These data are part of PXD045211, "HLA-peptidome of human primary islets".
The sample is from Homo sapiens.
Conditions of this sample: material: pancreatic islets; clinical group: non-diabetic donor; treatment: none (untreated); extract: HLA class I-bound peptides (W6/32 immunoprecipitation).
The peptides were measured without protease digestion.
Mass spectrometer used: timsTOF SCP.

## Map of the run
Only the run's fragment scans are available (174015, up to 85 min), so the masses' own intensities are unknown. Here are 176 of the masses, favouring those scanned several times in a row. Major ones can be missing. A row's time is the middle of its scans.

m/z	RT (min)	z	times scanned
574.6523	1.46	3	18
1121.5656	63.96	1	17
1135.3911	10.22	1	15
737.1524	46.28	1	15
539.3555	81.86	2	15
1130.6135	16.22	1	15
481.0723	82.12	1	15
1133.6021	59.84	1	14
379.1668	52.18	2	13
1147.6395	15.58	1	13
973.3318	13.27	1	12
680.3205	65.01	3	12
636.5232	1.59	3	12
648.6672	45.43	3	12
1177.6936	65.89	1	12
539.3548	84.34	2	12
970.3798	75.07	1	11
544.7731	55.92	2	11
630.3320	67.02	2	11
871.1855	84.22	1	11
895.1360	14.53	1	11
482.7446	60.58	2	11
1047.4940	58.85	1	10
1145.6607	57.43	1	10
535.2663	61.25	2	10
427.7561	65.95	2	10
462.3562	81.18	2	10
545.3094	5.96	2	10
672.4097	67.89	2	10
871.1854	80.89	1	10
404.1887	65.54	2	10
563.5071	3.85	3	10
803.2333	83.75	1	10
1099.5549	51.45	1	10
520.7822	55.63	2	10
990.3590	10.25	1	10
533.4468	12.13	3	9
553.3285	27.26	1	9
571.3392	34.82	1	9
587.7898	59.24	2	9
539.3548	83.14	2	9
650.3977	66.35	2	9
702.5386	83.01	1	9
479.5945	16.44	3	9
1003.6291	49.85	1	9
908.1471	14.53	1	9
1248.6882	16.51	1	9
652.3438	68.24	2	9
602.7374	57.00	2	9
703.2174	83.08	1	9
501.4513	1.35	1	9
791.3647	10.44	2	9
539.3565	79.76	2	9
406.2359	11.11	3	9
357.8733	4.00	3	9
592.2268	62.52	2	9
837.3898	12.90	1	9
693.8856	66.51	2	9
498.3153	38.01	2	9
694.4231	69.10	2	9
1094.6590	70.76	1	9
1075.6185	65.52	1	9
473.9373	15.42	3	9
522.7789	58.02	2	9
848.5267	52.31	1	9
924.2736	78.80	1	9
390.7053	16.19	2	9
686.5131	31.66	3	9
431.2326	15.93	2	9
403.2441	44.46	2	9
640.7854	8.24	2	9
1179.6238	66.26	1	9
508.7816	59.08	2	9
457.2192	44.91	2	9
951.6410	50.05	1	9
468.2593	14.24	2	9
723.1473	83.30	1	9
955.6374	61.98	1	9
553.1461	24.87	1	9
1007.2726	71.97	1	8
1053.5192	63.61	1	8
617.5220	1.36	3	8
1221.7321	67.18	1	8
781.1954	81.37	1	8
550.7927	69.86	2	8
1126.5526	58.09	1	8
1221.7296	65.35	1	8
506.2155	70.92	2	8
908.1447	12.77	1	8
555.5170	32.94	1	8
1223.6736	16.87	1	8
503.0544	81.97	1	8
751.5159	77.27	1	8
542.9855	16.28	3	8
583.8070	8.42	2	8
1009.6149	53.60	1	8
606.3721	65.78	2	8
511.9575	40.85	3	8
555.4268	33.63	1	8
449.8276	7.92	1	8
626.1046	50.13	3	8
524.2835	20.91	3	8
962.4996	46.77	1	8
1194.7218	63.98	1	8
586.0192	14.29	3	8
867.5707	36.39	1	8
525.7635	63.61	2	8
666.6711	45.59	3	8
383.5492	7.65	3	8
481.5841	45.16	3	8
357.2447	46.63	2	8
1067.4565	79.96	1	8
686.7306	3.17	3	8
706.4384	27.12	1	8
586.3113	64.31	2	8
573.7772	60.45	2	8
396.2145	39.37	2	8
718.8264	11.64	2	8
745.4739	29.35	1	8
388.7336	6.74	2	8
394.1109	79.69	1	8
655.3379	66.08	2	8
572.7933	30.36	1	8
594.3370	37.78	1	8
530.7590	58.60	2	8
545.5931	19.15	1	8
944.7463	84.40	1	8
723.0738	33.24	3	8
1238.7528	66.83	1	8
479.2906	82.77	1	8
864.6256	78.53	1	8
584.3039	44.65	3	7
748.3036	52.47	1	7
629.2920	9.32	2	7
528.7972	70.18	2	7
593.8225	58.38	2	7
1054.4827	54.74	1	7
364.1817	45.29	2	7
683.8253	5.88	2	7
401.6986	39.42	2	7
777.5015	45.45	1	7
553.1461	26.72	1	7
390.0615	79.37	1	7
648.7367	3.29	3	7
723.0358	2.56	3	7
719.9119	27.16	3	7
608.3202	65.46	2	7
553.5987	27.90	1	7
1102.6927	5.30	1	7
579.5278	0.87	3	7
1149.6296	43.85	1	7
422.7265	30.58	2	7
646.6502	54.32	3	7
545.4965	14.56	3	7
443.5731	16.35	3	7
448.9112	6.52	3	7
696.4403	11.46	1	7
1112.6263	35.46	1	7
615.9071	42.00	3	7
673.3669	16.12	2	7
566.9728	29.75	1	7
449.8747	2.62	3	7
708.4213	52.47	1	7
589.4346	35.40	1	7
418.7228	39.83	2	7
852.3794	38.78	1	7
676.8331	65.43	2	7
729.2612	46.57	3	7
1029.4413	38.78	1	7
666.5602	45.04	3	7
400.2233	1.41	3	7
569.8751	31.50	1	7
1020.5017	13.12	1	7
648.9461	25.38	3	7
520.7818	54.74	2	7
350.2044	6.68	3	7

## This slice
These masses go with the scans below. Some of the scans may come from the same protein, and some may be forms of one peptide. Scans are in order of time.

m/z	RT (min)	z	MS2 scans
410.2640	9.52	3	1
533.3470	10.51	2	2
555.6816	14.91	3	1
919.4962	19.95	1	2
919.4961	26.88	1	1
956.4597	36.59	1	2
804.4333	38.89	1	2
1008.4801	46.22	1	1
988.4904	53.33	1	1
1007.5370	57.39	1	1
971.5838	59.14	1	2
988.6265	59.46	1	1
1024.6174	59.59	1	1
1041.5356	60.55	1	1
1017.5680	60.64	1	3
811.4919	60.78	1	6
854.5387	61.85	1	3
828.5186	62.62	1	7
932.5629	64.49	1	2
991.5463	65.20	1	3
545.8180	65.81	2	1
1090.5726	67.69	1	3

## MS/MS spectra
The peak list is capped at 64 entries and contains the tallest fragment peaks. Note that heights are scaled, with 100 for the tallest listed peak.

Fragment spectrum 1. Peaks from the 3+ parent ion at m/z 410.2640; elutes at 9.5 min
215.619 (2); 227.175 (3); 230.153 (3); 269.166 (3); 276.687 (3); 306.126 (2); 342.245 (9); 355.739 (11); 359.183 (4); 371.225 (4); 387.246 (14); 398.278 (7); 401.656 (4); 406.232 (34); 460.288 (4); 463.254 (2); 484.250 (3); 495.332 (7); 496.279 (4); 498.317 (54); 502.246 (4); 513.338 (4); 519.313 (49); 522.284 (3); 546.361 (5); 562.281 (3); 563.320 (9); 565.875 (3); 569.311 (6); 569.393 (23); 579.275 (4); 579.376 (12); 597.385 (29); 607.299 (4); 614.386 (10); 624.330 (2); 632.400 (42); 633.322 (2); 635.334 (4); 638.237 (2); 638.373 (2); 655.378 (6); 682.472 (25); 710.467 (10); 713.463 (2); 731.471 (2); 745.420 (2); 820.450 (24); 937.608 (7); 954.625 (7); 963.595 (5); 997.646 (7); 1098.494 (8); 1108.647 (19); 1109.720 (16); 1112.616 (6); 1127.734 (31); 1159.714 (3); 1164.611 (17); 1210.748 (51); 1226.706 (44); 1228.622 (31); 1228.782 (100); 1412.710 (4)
Proposed peptide: RVNKVIIGTKT
Chance of being right: 99%
Protein: Translation initiation factor eIF2B subunit beta (EIF2B2, P49770)
Peak assignments: 406.232 y4; 519.313 y5; 632.400 y6; 731.471 y7; 498.317 b4; 597.385 b5; 710.467 b6; 355.739 b6²⁺; 1109.720 b10; 230.153 y2-H2O; 614.386 y6-H2O; 713.463 y7-H2O; 579.376 b5-H2O; 546.361 b10-H2O²⁺; 569.393 a5; 682.472 a6; 1228.782 precursor

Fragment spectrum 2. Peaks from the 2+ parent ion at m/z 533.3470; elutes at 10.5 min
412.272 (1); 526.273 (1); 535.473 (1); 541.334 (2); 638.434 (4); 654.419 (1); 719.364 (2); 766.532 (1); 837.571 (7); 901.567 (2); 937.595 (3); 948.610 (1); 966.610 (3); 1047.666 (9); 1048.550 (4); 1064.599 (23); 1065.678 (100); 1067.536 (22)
Proposed peptide: VEAKLIKHK
Chance of being right: 90%
Protein: Very long-chain specific acyl-CoA dehydrogenase, mitochondrial (ACADVL, P49748)
Peak assignments: 412.272 y3; 638.434 y5; 766.532 y6; 837.571 y7; 966.610 y8; 541.334 b5; 654.419 b6; 948.610 y8-H2O; 901.567 b8-H2O; 1065.678 precursor

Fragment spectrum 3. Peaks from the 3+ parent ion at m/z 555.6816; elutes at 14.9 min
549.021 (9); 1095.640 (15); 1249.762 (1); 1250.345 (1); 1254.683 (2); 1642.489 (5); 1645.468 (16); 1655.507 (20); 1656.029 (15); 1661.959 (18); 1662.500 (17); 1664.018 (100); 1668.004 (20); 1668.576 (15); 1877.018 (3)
Proposed peptide: unidentified

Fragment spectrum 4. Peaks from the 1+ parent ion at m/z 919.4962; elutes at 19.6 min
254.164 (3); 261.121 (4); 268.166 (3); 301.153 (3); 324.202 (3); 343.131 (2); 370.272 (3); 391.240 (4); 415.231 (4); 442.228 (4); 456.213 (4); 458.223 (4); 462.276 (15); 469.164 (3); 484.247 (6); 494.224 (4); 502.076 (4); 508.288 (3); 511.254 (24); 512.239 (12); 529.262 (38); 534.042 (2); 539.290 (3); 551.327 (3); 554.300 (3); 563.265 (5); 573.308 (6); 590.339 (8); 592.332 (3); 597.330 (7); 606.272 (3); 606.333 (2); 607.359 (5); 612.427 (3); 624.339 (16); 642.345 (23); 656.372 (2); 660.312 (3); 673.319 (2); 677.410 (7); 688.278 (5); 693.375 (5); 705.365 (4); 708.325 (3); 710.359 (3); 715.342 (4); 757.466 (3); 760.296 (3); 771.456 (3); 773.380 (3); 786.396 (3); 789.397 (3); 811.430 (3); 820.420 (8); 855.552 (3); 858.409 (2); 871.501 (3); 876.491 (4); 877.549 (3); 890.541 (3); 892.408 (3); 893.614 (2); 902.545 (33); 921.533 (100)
Proposed peptide: TLDQAIMK
Chance of being right: 99%
Protein: DNA repair protein RAD50 (RAD50, Q92878)
Peak assignments: 391.240 y3; 462.276 y4; 590.339 y5; 705.365 y6; 458.223 b4; 529.262 b5; 642.345 b6; 773.380 b7; 573.308 y5-NH3; 511.254 b5-H2O; 512.239 b5-NH3; 624.339 b6-H2O

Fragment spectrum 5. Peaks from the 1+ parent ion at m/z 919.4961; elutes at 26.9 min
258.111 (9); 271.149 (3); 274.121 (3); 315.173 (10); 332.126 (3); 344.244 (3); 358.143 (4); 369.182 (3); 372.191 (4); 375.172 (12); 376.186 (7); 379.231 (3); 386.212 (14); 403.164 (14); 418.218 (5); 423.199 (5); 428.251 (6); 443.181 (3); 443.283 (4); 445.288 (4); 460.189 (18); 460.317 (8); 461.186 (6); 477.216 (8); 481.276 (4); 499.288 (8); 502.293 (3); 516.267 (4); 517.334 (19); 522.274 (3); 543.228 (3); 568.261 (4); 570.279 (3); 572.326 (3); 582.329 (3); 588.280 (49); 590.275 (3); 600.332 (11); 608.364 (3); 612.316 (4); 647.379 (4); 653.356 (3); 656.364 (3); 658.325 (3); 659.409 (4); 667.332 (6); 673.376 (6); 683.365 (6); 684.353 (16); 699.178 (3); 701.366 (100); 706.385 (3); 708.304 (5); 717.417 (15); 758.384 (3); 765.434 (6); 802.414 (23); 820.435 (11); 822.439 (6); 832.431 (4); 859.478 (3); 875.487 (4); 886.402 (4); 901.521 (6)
Proposed peptide: AMAEGKITV
Chance of being right: 99%
Protein: Periplakin (PPL, O60437)
Peak assignments: 460.317 y4; 517.334 y5; 717.417 y7; 274.121 b3; 403.164 b4; 460.189 b5; 588.280 b6; 701.366 b7; 802.414 b8; 443.283 y4-NH3; 570.279 b6-H2O; 683.365 b7-H2O; 375.172 a4; 673.376 a7; 258.111 internal AEG; 332.126 internal MAE; 428.251 internal EGKI; 461.186 b5 isotope

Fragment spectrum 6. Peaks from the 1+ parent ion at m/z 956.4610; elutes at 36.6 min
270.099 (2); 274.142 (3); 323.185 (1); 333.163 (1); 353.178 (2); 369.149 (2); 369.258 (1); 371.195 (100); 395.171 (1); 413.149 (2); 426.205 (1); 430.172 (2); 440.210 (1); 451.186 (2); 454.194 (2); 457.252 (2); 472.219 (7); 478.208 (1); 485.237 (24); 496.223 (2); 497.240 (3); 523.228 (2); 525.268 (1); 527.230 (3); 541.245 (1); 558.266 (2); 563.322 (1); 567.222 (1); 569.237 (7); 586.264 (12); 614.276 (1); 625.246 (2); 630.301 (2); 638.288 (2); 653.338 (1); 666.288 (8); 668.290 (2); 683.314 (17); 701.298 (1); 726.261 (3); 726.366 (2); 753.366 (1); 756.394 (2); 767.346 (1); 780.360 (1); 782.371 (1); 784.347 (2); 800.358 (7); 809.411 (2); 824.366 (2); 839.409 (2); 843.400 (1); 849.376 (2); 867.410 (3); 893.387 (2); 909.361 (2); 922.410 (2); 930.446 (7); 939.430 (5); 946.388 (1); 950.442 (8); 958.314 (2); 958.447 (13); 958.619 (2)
Proposed peptide: GVWENPPSA
Chance of being right: 99%
Protein: Vasculin-like protein 1 (GPBP1L1, Q9HC44)
Peak assignments: 274.142 y3; 371.195 y4; 485.237 y5; 614.276 y6; 800.358 y7; 472.219 b4; 586.264 b5; 683.314 b6; 780.360 b7; 867.410 b8; 353.178 y4-H2O; 569.237 b5-NH3; 666.288 b6-NH3; 849.376 b8-H2O; 558.266 a5; 839.409 a8; 939.430 precursor-NH3; 430.172 internal WEN; 527.230 internal WENP

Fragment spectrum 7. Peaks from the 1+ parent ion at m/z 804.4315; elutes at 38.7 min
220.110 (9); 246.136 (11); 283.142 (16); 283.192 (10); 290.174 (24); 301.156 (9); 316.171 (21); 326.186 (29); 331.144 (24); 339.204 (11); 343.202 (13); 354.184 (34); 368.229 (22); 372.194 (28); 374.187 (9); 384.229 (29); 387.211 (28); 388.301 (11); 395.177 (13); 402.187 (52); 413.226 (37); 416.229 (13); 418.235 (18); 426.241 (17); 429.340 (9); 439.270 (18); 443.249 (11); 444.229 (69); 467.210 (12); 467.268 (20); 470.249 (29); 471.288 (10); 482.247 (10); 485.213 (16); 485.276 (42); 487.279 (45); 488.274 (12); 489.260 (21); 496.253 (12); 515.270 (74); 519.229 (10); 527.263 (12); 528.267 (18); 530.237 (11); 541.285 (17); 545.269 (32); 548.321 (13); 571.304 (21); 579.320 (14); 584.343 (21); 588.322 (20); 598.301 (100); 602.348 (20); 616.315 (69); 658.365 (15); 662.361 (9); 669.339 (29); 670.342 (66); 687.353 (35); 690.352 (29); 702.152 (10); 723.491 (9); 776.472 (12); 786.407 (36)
Proposed peptide: AMLAGATAV
Chance of being right: 99%
Protein: DNA repair protein RAD50 (RAD50, Q92878)
Peak assignments: 290.174 y3; 418.235 y5; 489.260 y6; 602.348 y7; 316.171 b3; 387.211 b4; 444.229 b5; 515.270 b6; 616.315 b7; 687.353 b8; 343.202 y4-H2O; 584.343 y7-H2O; 598.301 b7-H2O; 669.339 b8-H2O; 416.229 a5; 487.279 a6; 588.322 a7; 786.407 precursor-H2O; 301.156 internal AGAT; 488.274 a6 isotope

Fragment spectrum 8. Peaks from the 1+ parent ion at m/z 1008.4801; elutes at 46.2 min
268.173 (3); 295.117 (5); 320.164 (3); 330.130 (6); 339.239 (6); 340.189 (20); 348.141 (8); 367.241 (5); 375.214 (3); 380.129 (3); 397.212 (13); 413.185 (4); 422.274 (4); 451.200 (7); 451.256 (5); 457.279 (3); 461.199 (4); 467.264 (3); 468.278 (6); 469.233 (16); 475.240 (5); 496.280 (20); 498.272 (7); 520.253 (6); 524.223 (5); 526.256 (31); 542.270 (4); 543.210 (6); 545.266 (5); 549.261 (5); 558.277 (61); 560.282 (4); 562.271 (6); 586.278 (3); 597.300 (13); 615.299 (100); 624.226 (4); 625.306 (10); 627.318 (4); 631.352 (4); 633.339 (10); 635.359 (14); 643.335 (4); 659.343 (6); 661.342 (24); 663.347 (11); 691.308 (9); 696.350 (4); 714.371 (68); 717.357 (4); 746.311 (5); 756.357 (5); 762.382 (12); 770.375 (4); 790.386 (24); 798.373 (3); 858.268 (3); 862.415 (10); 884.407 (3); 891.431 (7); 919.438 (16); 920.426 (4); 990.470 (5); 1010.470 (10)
Proposed peptide: YMVGPIEEA
Chance of being right: 99%
Protein: ATP synthase F(1) complex subunit beta, mitochondrial (ATP5F1B, P06576)
Peak assignments: 348.141 y3; 558.277 y5; 615.299 y6; 714.371 y7; 295.117 b2; 451.200 b4; 661.342 b6; 790.386 b7; 919.438 b8; 330.130 y3-H2O; 597.300 y6-H2O; 696.350 y7-H2O; 643.335 b6-H2O; 633.339 a6; 762.382 a7; 891.431 a8; 990.470 precursor-H2O; 340.189 internal PIE; 367.241 internal VGPI; 397.212 internal GPIE; 469.233 internal PIEE; 920.426 b8 isotope

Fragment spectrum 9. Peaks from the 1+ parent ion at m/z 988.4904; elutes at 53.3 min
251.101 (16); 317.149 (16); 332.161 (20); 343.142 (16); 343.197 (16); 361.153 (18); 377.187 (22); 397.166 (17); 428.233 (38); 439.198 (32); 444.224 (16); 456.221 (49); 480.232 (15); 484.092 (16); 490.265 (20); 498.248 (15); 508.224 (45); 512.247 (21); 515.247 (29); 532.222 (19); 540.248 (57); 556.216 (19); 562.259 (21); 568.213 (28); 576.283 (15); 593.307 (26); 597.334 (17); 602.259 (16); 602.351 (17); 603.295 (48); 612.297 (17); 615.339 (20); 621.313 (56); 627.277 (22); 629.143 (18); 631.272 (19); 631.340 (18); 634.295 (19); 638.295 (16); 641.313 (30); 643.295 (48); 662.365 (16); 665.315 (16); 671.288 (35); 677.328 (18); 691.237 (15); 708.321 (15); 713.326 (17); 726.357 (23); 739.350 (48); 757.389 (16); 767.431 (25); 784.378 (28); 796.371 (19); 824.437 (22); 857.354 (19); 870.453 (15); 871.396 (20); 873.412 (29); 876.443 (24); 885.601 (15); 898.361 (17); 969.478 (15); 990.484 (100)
Proposed peptide: IMTGAFYSV
Chance of being right: 99%
Protein: Choline/ethanolamine transporter FLVCR1 (FLVCR1, Q9Y5Y0)
Peak assignments: 515.247 y4; 643.295 y6; 621.313 b6; 784.378 b7; 871.396 b8; 726.357 y7-H2O; 857.354 y8-H2O; 456.221 b5-H2O; 603.295 b6-H2O; 593.307 a6; 361.153 internal MTGA; 439.198 internal GAFY

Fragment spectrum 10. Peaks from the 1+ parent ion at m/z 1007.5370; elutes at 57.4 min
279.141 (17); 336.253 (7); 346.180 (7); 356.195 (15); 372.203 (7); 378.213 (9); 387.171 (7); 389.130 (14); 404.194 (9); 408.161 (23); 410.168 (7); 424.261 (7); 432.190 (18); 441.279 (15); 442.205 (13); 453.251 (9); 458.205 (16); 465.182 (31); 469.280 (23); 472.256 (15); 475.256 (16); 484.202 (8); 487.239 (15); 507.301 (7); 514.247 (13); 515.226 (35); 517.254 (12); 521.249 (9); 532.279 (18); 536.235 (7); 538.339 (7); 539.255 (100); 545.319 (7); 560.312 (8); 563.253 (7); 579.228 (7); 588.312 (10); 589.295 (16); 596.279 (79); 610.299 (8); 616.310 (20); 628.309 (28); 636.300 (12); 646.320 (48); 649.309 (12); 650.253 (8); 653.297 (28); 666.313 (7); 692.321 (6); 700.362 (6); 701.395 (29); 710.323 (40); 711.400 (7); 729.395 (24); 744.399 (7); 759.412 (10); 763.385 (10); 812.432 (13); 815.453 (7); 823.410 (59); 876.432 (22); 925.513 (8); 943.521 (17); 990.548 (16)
Proposed peptide: ALLGGGPYM[Oxidation]L
Chance of being right: 99%
Protein: Epithelial splicing regulatory protein 2 (ESRP2, Q9H6T0)
Peak assignments: 279.141 y2; 442.205 y3; 539.255 y4; 596.279 y5; 653.297 y6; 710.323 y7; 823.410 y8; 469.280 b6; 729.395 b8; 876.432 b9; 475.256 y4-CH4SO; 521.249 y4-H2O; 532.279 y5-CH4SO; 589.295 y6-CH4SO; 646.320 y7-CH4SO; 759.412 y8-CH4SO; 711.400 b8-H2O; 812.432 b9-CH4SO; 441.279 a6; 701.395 a8; 943.521 precursor-CH4SO; 408.161 internal PYM[Oxidation]; 465.182 internal GPYM[Oxidation]

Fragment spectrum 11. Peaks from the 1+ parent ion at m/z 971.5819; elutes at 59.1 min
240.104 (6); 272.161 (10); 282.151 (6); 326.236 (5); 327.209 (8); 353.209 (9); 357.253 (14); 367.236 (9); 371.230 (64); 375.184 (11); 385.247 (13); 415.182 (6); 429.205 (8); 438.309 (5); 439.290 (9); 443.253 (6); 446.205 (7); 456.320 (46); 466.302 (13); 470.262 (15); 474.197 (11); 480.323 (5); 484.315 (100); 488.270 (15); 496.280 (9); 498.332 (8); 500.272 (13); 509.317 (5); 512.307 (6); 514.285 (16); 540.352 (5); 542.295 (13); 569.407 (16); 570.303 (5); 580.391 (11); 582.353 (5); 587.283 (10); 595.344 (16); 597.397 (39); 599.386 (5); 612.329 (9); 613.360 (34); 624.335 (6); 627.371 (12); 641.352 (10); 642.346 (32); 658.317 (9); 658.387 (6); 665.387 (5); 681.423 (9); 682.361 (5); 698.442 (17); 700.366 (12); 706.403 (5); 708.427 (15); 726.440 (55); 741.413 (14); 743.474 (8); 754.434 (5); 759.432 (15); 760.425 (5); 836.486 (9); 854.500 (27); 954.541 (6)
Proposed peptide: VLTGILEQV
Chance of being right: 90%
Next best: VLATVLELN (prob. 5%)
Different peptides fit this precursor.
Protein: Vacuolar protein sorting-associated protein 35 (VPS35, Q96QK1)
Peak assignments, taking the likeliest candidate: 375.184 y3; 488.270 y4; 658.387 y6; 759.432 y7; 371.230 b4; 484.315 b5; 597.397 b6; 726.440 b7; 854.500 b8; 470.262 y4-H2O; 641.352 y6-NH3; 741.413 y7-H2O; 466.302 b5-H2O; 708.427 b7-H2O; 836.486 b8-H2O; 456.320 a5; 569.407 a6; 698.442 a7; 954.541 precursor-NH3; 272.161 internal LTG; 385.247 internal LTGI; 760.425 y7 isotope

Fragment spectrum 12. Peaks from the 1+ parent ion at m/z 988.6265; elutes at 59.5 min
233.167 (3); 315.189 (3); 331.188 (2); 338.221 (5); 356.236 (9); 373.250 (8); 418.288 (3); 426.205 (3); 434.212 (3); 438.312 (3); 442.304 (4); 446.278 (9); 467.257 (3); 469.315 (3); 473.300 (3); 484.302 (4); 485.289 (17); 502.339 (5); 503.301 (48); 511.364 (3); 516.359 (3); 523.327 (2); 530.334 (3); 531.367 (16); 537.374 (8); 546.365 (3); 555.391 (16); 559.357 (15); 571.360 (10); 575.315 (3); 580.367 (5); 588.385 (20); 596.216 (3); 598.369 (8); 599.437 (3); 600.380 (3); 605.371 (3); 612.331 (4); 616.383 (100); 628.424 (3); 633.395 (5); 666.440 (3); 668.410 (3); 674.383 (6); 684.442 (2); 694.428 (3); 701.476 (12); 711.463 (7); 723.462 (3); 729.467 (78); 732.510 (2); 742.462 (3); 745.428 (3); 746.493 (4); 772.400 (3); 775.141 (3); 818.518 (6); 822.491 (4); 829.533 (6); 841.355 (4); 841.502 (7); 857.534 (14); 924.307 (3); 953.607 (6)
Proposed peptide: GLGKFLIQI
Chance of being right: 99%
Protein: N-alpha-acetyltransferase 40 (NAA40, Q86UY6)
Peak assignments: 373.250 y3; 633.395 y5; 818.518 y7; 356.236 b4; 503.301 b5; 616.383 b6; 729.467 b7; 857.534 b8; 469.315 y4-NH3; 338.221 b4-H2O; 485.289 b5-H2O; 598.369 b6-H2O; 711.463 b7-H2O; 588.385 a6; 701.476 a7; 829.533 a8; 446.278 internal LGKF; 502.339 internal KFLI

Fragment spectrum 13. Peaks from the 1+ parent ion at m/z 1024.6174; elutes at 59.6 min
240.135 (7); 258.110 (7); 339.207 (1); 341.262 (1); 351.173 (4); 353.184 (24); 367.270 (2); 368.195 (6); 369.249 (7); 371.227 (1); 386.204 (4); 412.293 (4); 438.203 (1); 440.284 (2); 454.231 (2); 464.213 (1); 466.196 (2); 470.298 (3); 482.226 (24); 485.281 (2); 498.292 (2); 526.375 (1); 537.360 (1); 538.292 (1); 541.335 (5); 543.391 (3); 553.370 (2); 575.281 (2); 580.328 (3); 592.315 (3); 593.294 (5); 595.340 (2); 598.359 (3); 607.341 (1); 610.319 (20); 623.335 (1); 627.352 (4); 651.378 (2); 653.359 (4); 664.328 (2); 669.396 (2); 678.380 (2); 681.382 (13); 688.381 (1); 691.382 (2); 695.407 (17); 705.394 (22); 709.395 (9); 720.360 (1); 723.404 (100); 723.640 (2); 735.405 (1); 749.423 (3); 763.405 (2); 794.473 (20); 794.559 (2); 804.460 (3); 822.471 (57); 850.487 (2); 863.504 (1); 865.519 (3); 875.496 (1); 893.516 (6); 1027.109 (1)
Proposed peptide: [Gln->pyro-Glu]-QLQEKLVAL
Chance of being right: 99%
Protein: Pleckstrin homology-like domain family B member 1 (PHLDB1, Q86UU1)
Peak assignments: 543.391 y5; 353.184 b3; 482.226 b4; 610.319 b5; 723.404 b6; 822.471 b7; 893.516 b8; 526.375 y5-NH3; 464.213 b4-H2O; 592.315 b5-H2O; 593.294 b5-NH3; 705.394 b6-H2O; 804.460 b7-H2O; 875.496 b8-H2O; 454.231 a4; 695.407 a6; 794.473 a7; 865.519 a8; 258.110 internal QE; 368.195 internal QEK-H2O; 371.227 internal EKL; 386.204 internal QEK; 412.293 internal KLVA; 470.298 internal EKLV

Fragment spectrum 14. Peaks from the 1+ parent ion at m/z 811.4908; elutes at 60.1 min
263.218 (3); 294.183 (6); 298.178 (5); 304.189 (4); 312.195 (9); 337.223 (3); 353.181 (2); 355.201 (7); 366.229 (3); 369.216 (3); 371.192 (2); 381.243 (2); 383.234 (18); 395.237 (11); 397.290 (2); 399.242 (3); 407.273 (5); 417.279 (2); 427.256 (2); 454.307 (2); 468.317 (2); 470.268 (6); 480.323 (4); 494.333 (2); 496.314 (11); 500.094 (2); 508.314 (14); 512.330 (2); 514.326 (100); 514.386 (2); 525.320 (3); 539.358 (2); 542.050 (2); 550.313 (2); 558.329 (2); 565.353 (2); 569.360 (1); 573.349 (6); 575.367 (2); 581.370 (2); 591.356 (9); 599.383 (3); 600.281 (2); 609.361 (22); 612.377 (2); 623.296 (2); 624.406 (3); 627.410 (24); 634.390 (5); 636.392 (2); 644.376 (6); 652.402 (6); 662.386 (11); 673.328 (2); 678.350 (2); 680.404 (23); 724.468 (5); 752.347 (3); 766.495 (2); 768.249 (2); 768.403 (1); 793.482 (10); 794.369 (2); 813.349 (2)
Proposed peptide: SPLPLTAL
Chance of being right: 99%
Protein: Choline/ethanolamine transporter FLVCR1 (FLVCR1, Q9Y5Y0)
Peak assignments: 304.189 y3; 417.279 y4; 514.326 y5; 627.410 y6; 724.468 y7; 298.178 b3; 395.237 b4; 508.314 b5; 609.361 b6; 680.404 b7; 496.314 y5-H2O; 591.356 b6-H2O; 662.386 b7-H2O; 480.323 a5; 581.370 a6; 652.402 a7; 793.482 precursor-H2O; 294.183 internal PLT-H2O; 312.195 internal PLT; 383.234 internal PLTA

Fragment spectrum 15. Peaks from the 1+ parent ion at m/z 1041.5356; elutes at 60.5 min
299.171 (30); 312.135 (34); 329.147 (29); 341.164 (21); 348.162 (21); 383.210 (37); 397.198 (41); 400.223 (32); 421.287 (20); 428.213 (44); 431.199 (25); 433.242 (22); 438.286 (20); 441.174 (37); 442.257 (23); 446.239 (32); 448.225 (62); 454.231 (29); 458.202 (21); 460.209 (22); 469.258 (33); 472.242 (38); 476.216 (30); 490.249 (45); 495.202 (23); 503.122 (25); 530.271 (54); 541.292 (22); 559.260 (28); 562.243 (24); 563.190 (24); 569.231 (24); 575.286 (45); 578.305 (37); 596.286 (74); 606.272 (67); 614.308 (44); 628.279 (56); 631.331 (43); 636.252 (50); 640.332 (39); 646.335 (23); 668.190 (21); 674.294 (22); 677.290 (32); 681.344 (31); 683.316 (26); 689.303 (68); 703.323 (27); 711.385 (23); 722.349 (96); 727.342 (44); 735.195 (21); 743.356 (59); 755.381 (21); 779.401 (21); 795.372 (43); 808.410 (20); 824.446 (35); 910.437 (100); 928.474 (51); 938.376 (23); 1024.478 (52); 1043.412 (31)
Proposed peptide: VQAEFFTSI
Chance of being right: 99%
Protein: Prolyl 4-hydroxylase subunit alpha-2 (P4HA2, O15460)
Peak assignments: 614.308 y5; 743.356 y6; 299.171 b3; 428.213 b4; 575.286 b5; 722.349 b6; 910.437 b8; 400.223 a4; 1024.478 precursor-NH3; 329.147 internal QAE; 476.216 internal QAEF

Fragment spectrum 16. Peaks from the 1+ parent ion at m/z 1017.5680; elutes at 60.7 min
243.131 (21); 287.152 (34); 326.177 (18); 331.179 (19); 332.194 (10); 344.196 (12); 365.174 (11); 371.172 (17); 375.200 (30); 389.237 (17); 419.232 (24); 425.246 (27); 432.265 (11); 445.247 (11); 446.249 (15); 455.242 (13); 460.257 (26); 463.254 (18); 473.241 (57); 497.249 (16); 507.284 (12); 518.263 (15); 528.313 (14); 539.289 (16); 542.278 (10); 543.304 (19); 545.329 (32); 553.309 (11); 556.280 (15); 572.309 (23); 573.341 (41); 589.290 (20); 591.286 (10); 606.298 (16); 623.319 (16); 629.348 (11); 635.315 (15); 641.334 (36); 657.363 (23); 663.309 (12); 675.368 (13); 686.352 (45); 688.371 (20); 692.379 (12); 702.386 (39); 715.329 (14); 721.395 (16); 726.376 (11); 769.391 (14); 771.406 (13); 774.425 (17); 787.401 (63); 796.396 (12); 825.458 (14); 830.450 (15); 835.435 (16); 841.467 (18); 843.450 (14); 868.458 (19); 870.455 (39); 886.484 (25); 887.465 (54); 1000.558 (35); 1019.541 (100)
Proposed peptide: FPVEVNTVL
Chance of being right: 99%
Protein: Protein arginine N-methyltransferase 5 (PRMT5, O14744)
Peak assignments: 545.329 y5; 344.196 b3; 473.241 b4; 572.309 b5; 686.352 b6; 787.401 b7; 769.391 b7-H2O; 868.458 b8-H2O; 445.247 a4; 326.177 internal PVE; 425.246 internal PVEV; 539.289 internal PVEVN

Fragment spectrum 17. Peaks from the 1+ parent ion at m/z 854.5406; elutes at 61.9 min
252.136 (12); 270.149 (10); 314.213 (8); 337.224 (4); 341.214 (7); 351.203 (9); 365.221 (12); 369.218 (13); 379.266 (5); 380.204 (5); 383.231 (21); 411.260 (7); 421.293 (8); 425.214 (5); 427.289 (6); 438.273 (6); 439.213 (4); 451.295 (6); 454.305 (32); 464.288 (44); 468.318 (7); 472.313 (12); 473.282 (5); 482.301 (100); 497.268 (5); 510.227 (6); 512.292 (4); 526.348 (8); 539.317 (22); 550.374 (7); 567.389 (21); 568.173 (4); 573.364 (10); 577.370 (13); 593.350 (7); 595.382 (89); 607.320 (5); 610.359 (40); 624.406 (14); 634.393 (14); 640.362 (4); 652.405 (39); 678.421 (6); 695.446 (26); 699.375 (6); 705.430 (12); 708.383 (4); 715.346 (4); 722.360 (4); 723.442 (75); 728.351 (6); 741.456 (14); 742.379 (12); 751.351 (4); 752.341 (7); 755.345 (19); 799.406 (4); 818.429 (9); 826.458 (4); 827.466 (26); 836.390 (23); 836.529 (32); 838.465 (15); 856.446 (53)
Proposed peptide: LPATVLGAL
Chance of being right: 98%
Protein: T-cell leukemia translocation-altered gene protein (TCTA, P57738)
Peak assignments: 472.313 y5; 573.364 y6; 741.456 y8; 383.231 b4; 482.301 b5; 595.382 b6; 652.405 b7; 723.442 b8; 365.221 b4-H2O; 464.288 b5-H2O; 577.370 b6-H2O; 634.393 b7-H2O; 705.430 b8-H2O; 454.305 a5; 567.389 a6; 624.406 a7; 695.446 a8; 836.529 precursor-H2O; 252.136 internal PAT-H2O; 270.149 internal PAT; 314.213 internal TVL; 341.214 internal VLGA; 369.218 internal PATV; 539.317 internal PATVLG

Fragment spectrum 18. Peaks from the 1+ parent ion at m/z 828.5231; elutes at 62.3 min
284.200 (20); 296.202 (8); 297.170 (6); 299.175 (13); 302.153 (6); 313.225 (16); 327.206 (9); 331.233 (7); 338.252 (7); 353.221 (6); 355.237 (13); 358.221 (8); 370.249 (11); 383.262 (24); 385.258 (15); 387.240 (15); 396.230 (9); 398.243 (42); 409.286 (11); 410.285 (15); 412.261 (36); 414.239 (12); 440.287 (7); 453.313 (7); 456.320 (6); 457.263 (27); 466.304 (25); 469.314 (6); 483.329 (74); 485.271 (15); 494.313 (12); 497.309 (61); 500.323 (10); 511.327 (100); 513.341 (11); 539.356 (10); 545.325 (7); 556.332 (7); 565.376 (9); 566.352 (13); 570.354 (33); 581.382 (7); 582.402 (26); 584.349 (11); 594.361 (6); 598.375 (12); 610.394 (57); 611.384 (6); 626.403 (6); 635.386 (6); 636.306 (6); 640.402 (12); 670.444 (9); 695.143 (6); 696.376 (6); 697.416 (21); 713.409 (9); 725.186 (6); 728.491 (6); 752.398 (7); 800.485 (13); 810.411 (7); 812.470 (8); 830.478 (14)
Proposed peptide: GLIAGVVSI
Chance of being right: 65%
Next best: GLLVNLSL (prob. 30%)
Different peptides fit this precursor.
Protein: Hepatocyte growth factor receptor (MET, P08581), if the peptide is right
Peak assignments, taking the likeliest candidate: 545.325 y6; 284.200 b3; 355.237 b4; 412.261 b5; 511.327 b6; 610.394 b7; 697.416 b8; 640.402 y7-H2O; 483.329 a6; 582.402 a7; 327.206 internal AGVV

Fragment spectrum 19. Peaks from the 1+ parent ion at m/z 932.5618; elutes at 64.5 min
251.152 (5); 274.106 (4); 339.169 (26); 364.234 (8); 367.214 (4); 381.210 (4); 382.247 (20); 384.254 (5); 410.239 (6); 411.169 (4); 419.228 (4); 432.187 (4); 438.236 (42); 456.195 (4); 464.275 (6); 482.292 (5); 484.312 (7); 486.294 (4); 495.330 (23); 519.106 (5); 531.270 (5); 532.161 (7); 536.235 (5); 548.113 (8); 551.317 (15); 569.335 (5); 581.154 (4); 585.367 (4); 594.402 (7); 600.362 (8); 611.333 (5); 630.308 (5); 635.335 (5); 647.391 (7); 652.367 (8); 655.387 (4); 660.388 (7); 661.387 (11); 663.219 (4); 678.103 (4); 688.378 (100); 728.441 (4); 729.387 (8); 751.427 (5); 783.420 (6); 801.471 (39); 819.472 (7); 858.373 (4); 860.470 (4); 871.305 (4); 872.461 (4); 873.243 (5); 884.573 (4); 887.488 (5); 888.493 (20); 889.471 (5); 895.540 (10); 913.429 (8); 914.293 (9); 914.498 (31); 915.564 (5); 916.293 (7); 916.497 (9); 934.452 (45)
Proposed peptide: [Gln->pyro-Glu]-QQVVIHLI
Chance of being right: 99%
Protein: Protein MMS22-like (MMS22L, Q6ZRQ5)
Peak assignments: 382.247 y3; 495.330 y4; 594.402 y5; 339.169 b3; 438.236 b4; 551.317 b5; 688.378 b6; 801.471 b7; 364.234 y3-H2O; 410.239 a4; 660.388 a6; 251.152 internal IH

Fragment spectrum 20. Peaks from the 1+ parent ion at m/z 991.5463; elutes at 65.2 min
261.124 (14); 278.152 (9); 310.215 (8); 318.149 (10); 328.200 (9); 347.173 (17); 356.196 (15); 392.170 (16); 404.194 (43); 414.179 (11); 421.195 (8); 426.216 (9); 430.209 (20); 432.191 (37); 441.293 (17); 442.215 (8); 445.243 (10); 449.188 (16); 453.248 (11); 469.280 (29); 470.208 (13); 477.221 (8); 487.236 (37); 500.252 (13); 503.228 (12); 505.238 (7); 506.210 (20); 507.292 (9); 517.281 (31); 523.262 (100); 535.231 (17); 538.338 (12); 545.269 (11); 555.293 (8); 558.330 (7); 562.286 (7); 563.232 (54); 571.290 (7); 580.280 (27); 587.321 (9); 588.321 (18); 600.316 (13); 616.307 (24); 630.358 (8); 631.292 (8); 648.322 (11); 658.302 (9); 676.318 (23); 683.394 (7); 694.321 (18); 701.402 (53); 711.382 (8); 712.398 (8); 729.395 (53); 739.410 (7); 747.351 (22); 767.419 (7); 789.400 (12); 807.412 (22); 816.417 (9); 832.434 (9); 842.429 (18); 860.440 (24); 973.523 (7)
Relative to scan 10, this peptide measures about 15.99 Da lighter. Shared peaks include that scan's b6 and b8. Shifted by that mass: that scan's b9 to 860.440, y3 to 426.216, y4 to 523.262, y5 to 580.280, y7 to 694.321.
Proposed peptide: ALLGGGPYML
Chance of being right: 99%
Protein: Epithelial splicing regulatory protein 2 (ESRP2, Q9H6T0)
Peak assignments: 426.216 y3; 523.262 y4; 580.280 y5; 694.321 y7; 807.412 y8; 469.280 b6; 729.395 b8; 860.440 b9; 711.382 b8-H2O; 842.429 b9-H2O; 701.402 a8; 832.434 a9; 973.523 precursor-H2O; 318.149 internal GPY; 392.170 internal PYM; 449.188 internal GPYM

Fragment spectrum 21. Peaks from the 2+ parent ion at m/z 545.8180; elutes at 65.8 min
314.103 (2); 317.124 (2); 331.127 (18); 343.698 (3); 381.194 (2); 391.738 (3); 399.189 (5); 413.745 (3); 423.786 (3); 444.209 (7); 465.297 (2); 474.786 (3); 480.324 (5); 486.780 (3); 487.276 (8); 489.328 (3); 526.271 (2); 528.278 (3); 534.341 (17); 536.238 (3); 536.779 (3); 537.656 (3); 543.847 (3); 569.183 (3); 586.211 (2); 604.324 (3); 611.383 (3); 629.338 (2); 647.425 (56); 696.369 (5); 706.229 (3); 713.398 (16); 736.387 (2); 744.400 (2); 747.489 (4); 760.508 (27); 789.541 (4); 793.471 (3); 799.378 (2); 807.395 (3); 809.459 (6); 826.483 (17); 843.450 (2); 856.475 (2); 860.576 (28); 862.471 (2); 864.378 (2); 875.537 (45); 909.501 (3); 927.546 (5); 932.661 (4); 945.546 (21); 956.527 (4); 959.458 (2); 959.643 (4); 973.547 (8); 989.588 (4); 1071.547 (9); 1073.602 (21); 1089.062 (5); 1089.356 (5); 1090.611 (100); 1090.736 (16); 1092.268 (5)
Proposed peptide: TNDILRLFV
Chance of being right: 99%
Protein: Very long-chain specific acyl-CoA dehydrogenase, mitochondrial (ACADVL, P49748)
Peak assignments: 534.341 y4; 647.425 y5; 760.508 y6; 875.537 y7; 989.588 y8; 331.127 b3; 444.209 b4; 713.398 b6; 826.483 b7; 413.745 b7²⁺; 973.547 b8; 487.276 b8²⁺; 486.780 y8-NH3²⁺; 314.103 b3-NH3; 696.369 b6-NH3; 809.459 b7-NH3; 956.527 b8-NH3; 945.546 a8

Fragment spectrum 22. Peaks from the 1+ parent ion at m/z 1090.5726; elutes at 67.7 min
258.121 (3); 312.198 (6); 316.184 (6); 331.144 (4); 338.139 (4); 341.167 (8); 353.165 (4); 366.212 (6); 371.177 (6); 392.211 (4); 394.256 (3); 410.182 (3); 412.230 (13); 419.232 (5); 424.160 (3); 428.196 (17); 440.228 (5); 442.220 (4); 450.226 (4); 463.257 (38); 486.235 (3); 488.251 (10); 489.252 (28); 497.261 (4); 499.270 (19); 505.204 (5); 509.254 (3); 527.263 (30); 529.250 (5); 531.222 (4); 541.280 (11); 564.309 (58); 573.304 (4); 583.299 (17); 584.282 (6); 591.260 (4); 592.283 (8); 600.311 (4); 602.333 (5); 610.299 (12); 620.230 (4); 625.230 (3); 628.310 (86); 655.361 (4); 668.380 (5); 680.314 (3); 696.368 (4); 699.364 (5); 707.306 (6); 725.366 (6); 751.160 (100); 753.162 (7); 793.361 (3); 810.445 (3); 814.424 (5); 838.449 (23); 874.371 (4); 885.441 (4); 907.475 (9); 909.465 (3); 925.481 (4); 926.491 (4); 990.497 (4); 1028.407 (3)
Proposed peptide: SPWGVTPISF
Chance of being right: 99%
Protein: Acetyl-CoA carboxylase 2 (ACACB, O00763)
Peak assignments: 463.257 y4; 564.309 y5; 371.177 b3; 428.196 b4; 527.263 b5; 628.310 b6; 725.366 b7; 838.449 b8; 925.481 b9; 509.254 b5-H2O; 610.299 b6-H2O; 907.475 b9-H2O; 499.270 a5; 600.311 a6; 810.445 a8; 312.198 internal TPI; 341.167 internal PWG; 440.228 internal PWGV; 541.280 internal PWGVT; 926.491 b9 isotope

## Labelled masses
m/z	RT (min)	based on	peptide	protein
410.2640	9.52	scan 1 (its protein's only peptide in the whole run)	RVNKVIIGTKT	EIF2B2 (rests on one peptide)
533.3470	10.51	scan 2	VEAKLIKHK	ACADVL
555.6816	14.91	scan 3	not assigned	-
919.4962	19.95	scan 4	TLDQAIMK	RAD50
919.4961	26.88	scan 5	AMAEGKITV	PPL
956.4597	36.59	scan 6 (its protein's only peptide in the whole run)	GVWENPPSA	GPBP1L1 (rests on one peptide)
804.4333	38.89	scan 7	AMLAGATAV	RAD50
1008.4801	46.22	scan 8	YMVGPIEEA	ATP5F1B
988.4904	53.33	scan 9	IMTGAFYSV	FLVCR1
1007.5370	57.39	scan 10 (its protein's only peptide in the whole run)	ALLGGGPYM[Oxidation]L	ESRP2 (rests on one peptide)
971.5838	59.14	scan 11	VLTGILEQV	VPS35
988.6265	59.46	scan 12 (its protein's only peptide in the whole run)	GLGKFLIQI	NAA40 (rests on one peptide)
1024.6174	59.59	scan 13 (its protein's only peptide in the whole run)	[Gln->pyro-Glu]-QLQEKLVAL	PHLDB1 (rests on one peptide)
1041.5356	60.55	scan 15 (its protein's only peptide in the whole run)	VQAEFFTSI	P4HA2 (rests on one peptide)
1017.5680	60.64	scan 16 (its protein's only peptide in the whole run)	FPVEVNTVL	PRMT5 (rests on one peptide)
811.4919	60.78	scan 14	SPLPLTAL	FLVCR1
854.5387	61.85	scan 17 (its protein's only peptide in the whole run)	LPATVLGAL	TCTA (rests on one peptide)
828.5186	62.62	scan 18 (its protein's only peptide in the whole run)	GLIAGVVSI (uncertain)	MET, if the peptide is right (rests on one peptide)
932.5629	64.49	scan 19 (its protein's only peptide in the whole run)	[Gln->pyro-Glu]-QQVVIHLI	MMS22L (rests on one peptide)
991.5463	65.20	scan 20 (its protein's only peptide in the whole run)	ALLGGGPYML	ESRP2 (rests on one peptide)
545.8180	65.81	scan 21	TNDILRLFV	ACADVL
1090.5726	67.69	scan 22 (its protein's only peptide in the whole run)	SPWGVTPISF	ACACB (rests on one peptide)

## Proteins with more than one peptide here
- Scans 2 and 21: 2 peptides of Very long-chain specific acyl-CoA dehydrogenase, mitochondrial (ACADVL, P49748). These scans cover residues 464-472 and 547-555 of its 655 residues.
- Scans 4 and 7: 2 peptides of DNA repair protein RAD50 (RAD50, Q92878). These scans cover residues 657-665 and 1127-1134 of its 1312 residues.
- Scans 9 and 14: 2 peptides of Choline/ethanolamine transporter FLVCR1 (FLVCR1, Q9Y5Y0). These scans cover residues 96-103 and 343-351 of its 555 residues.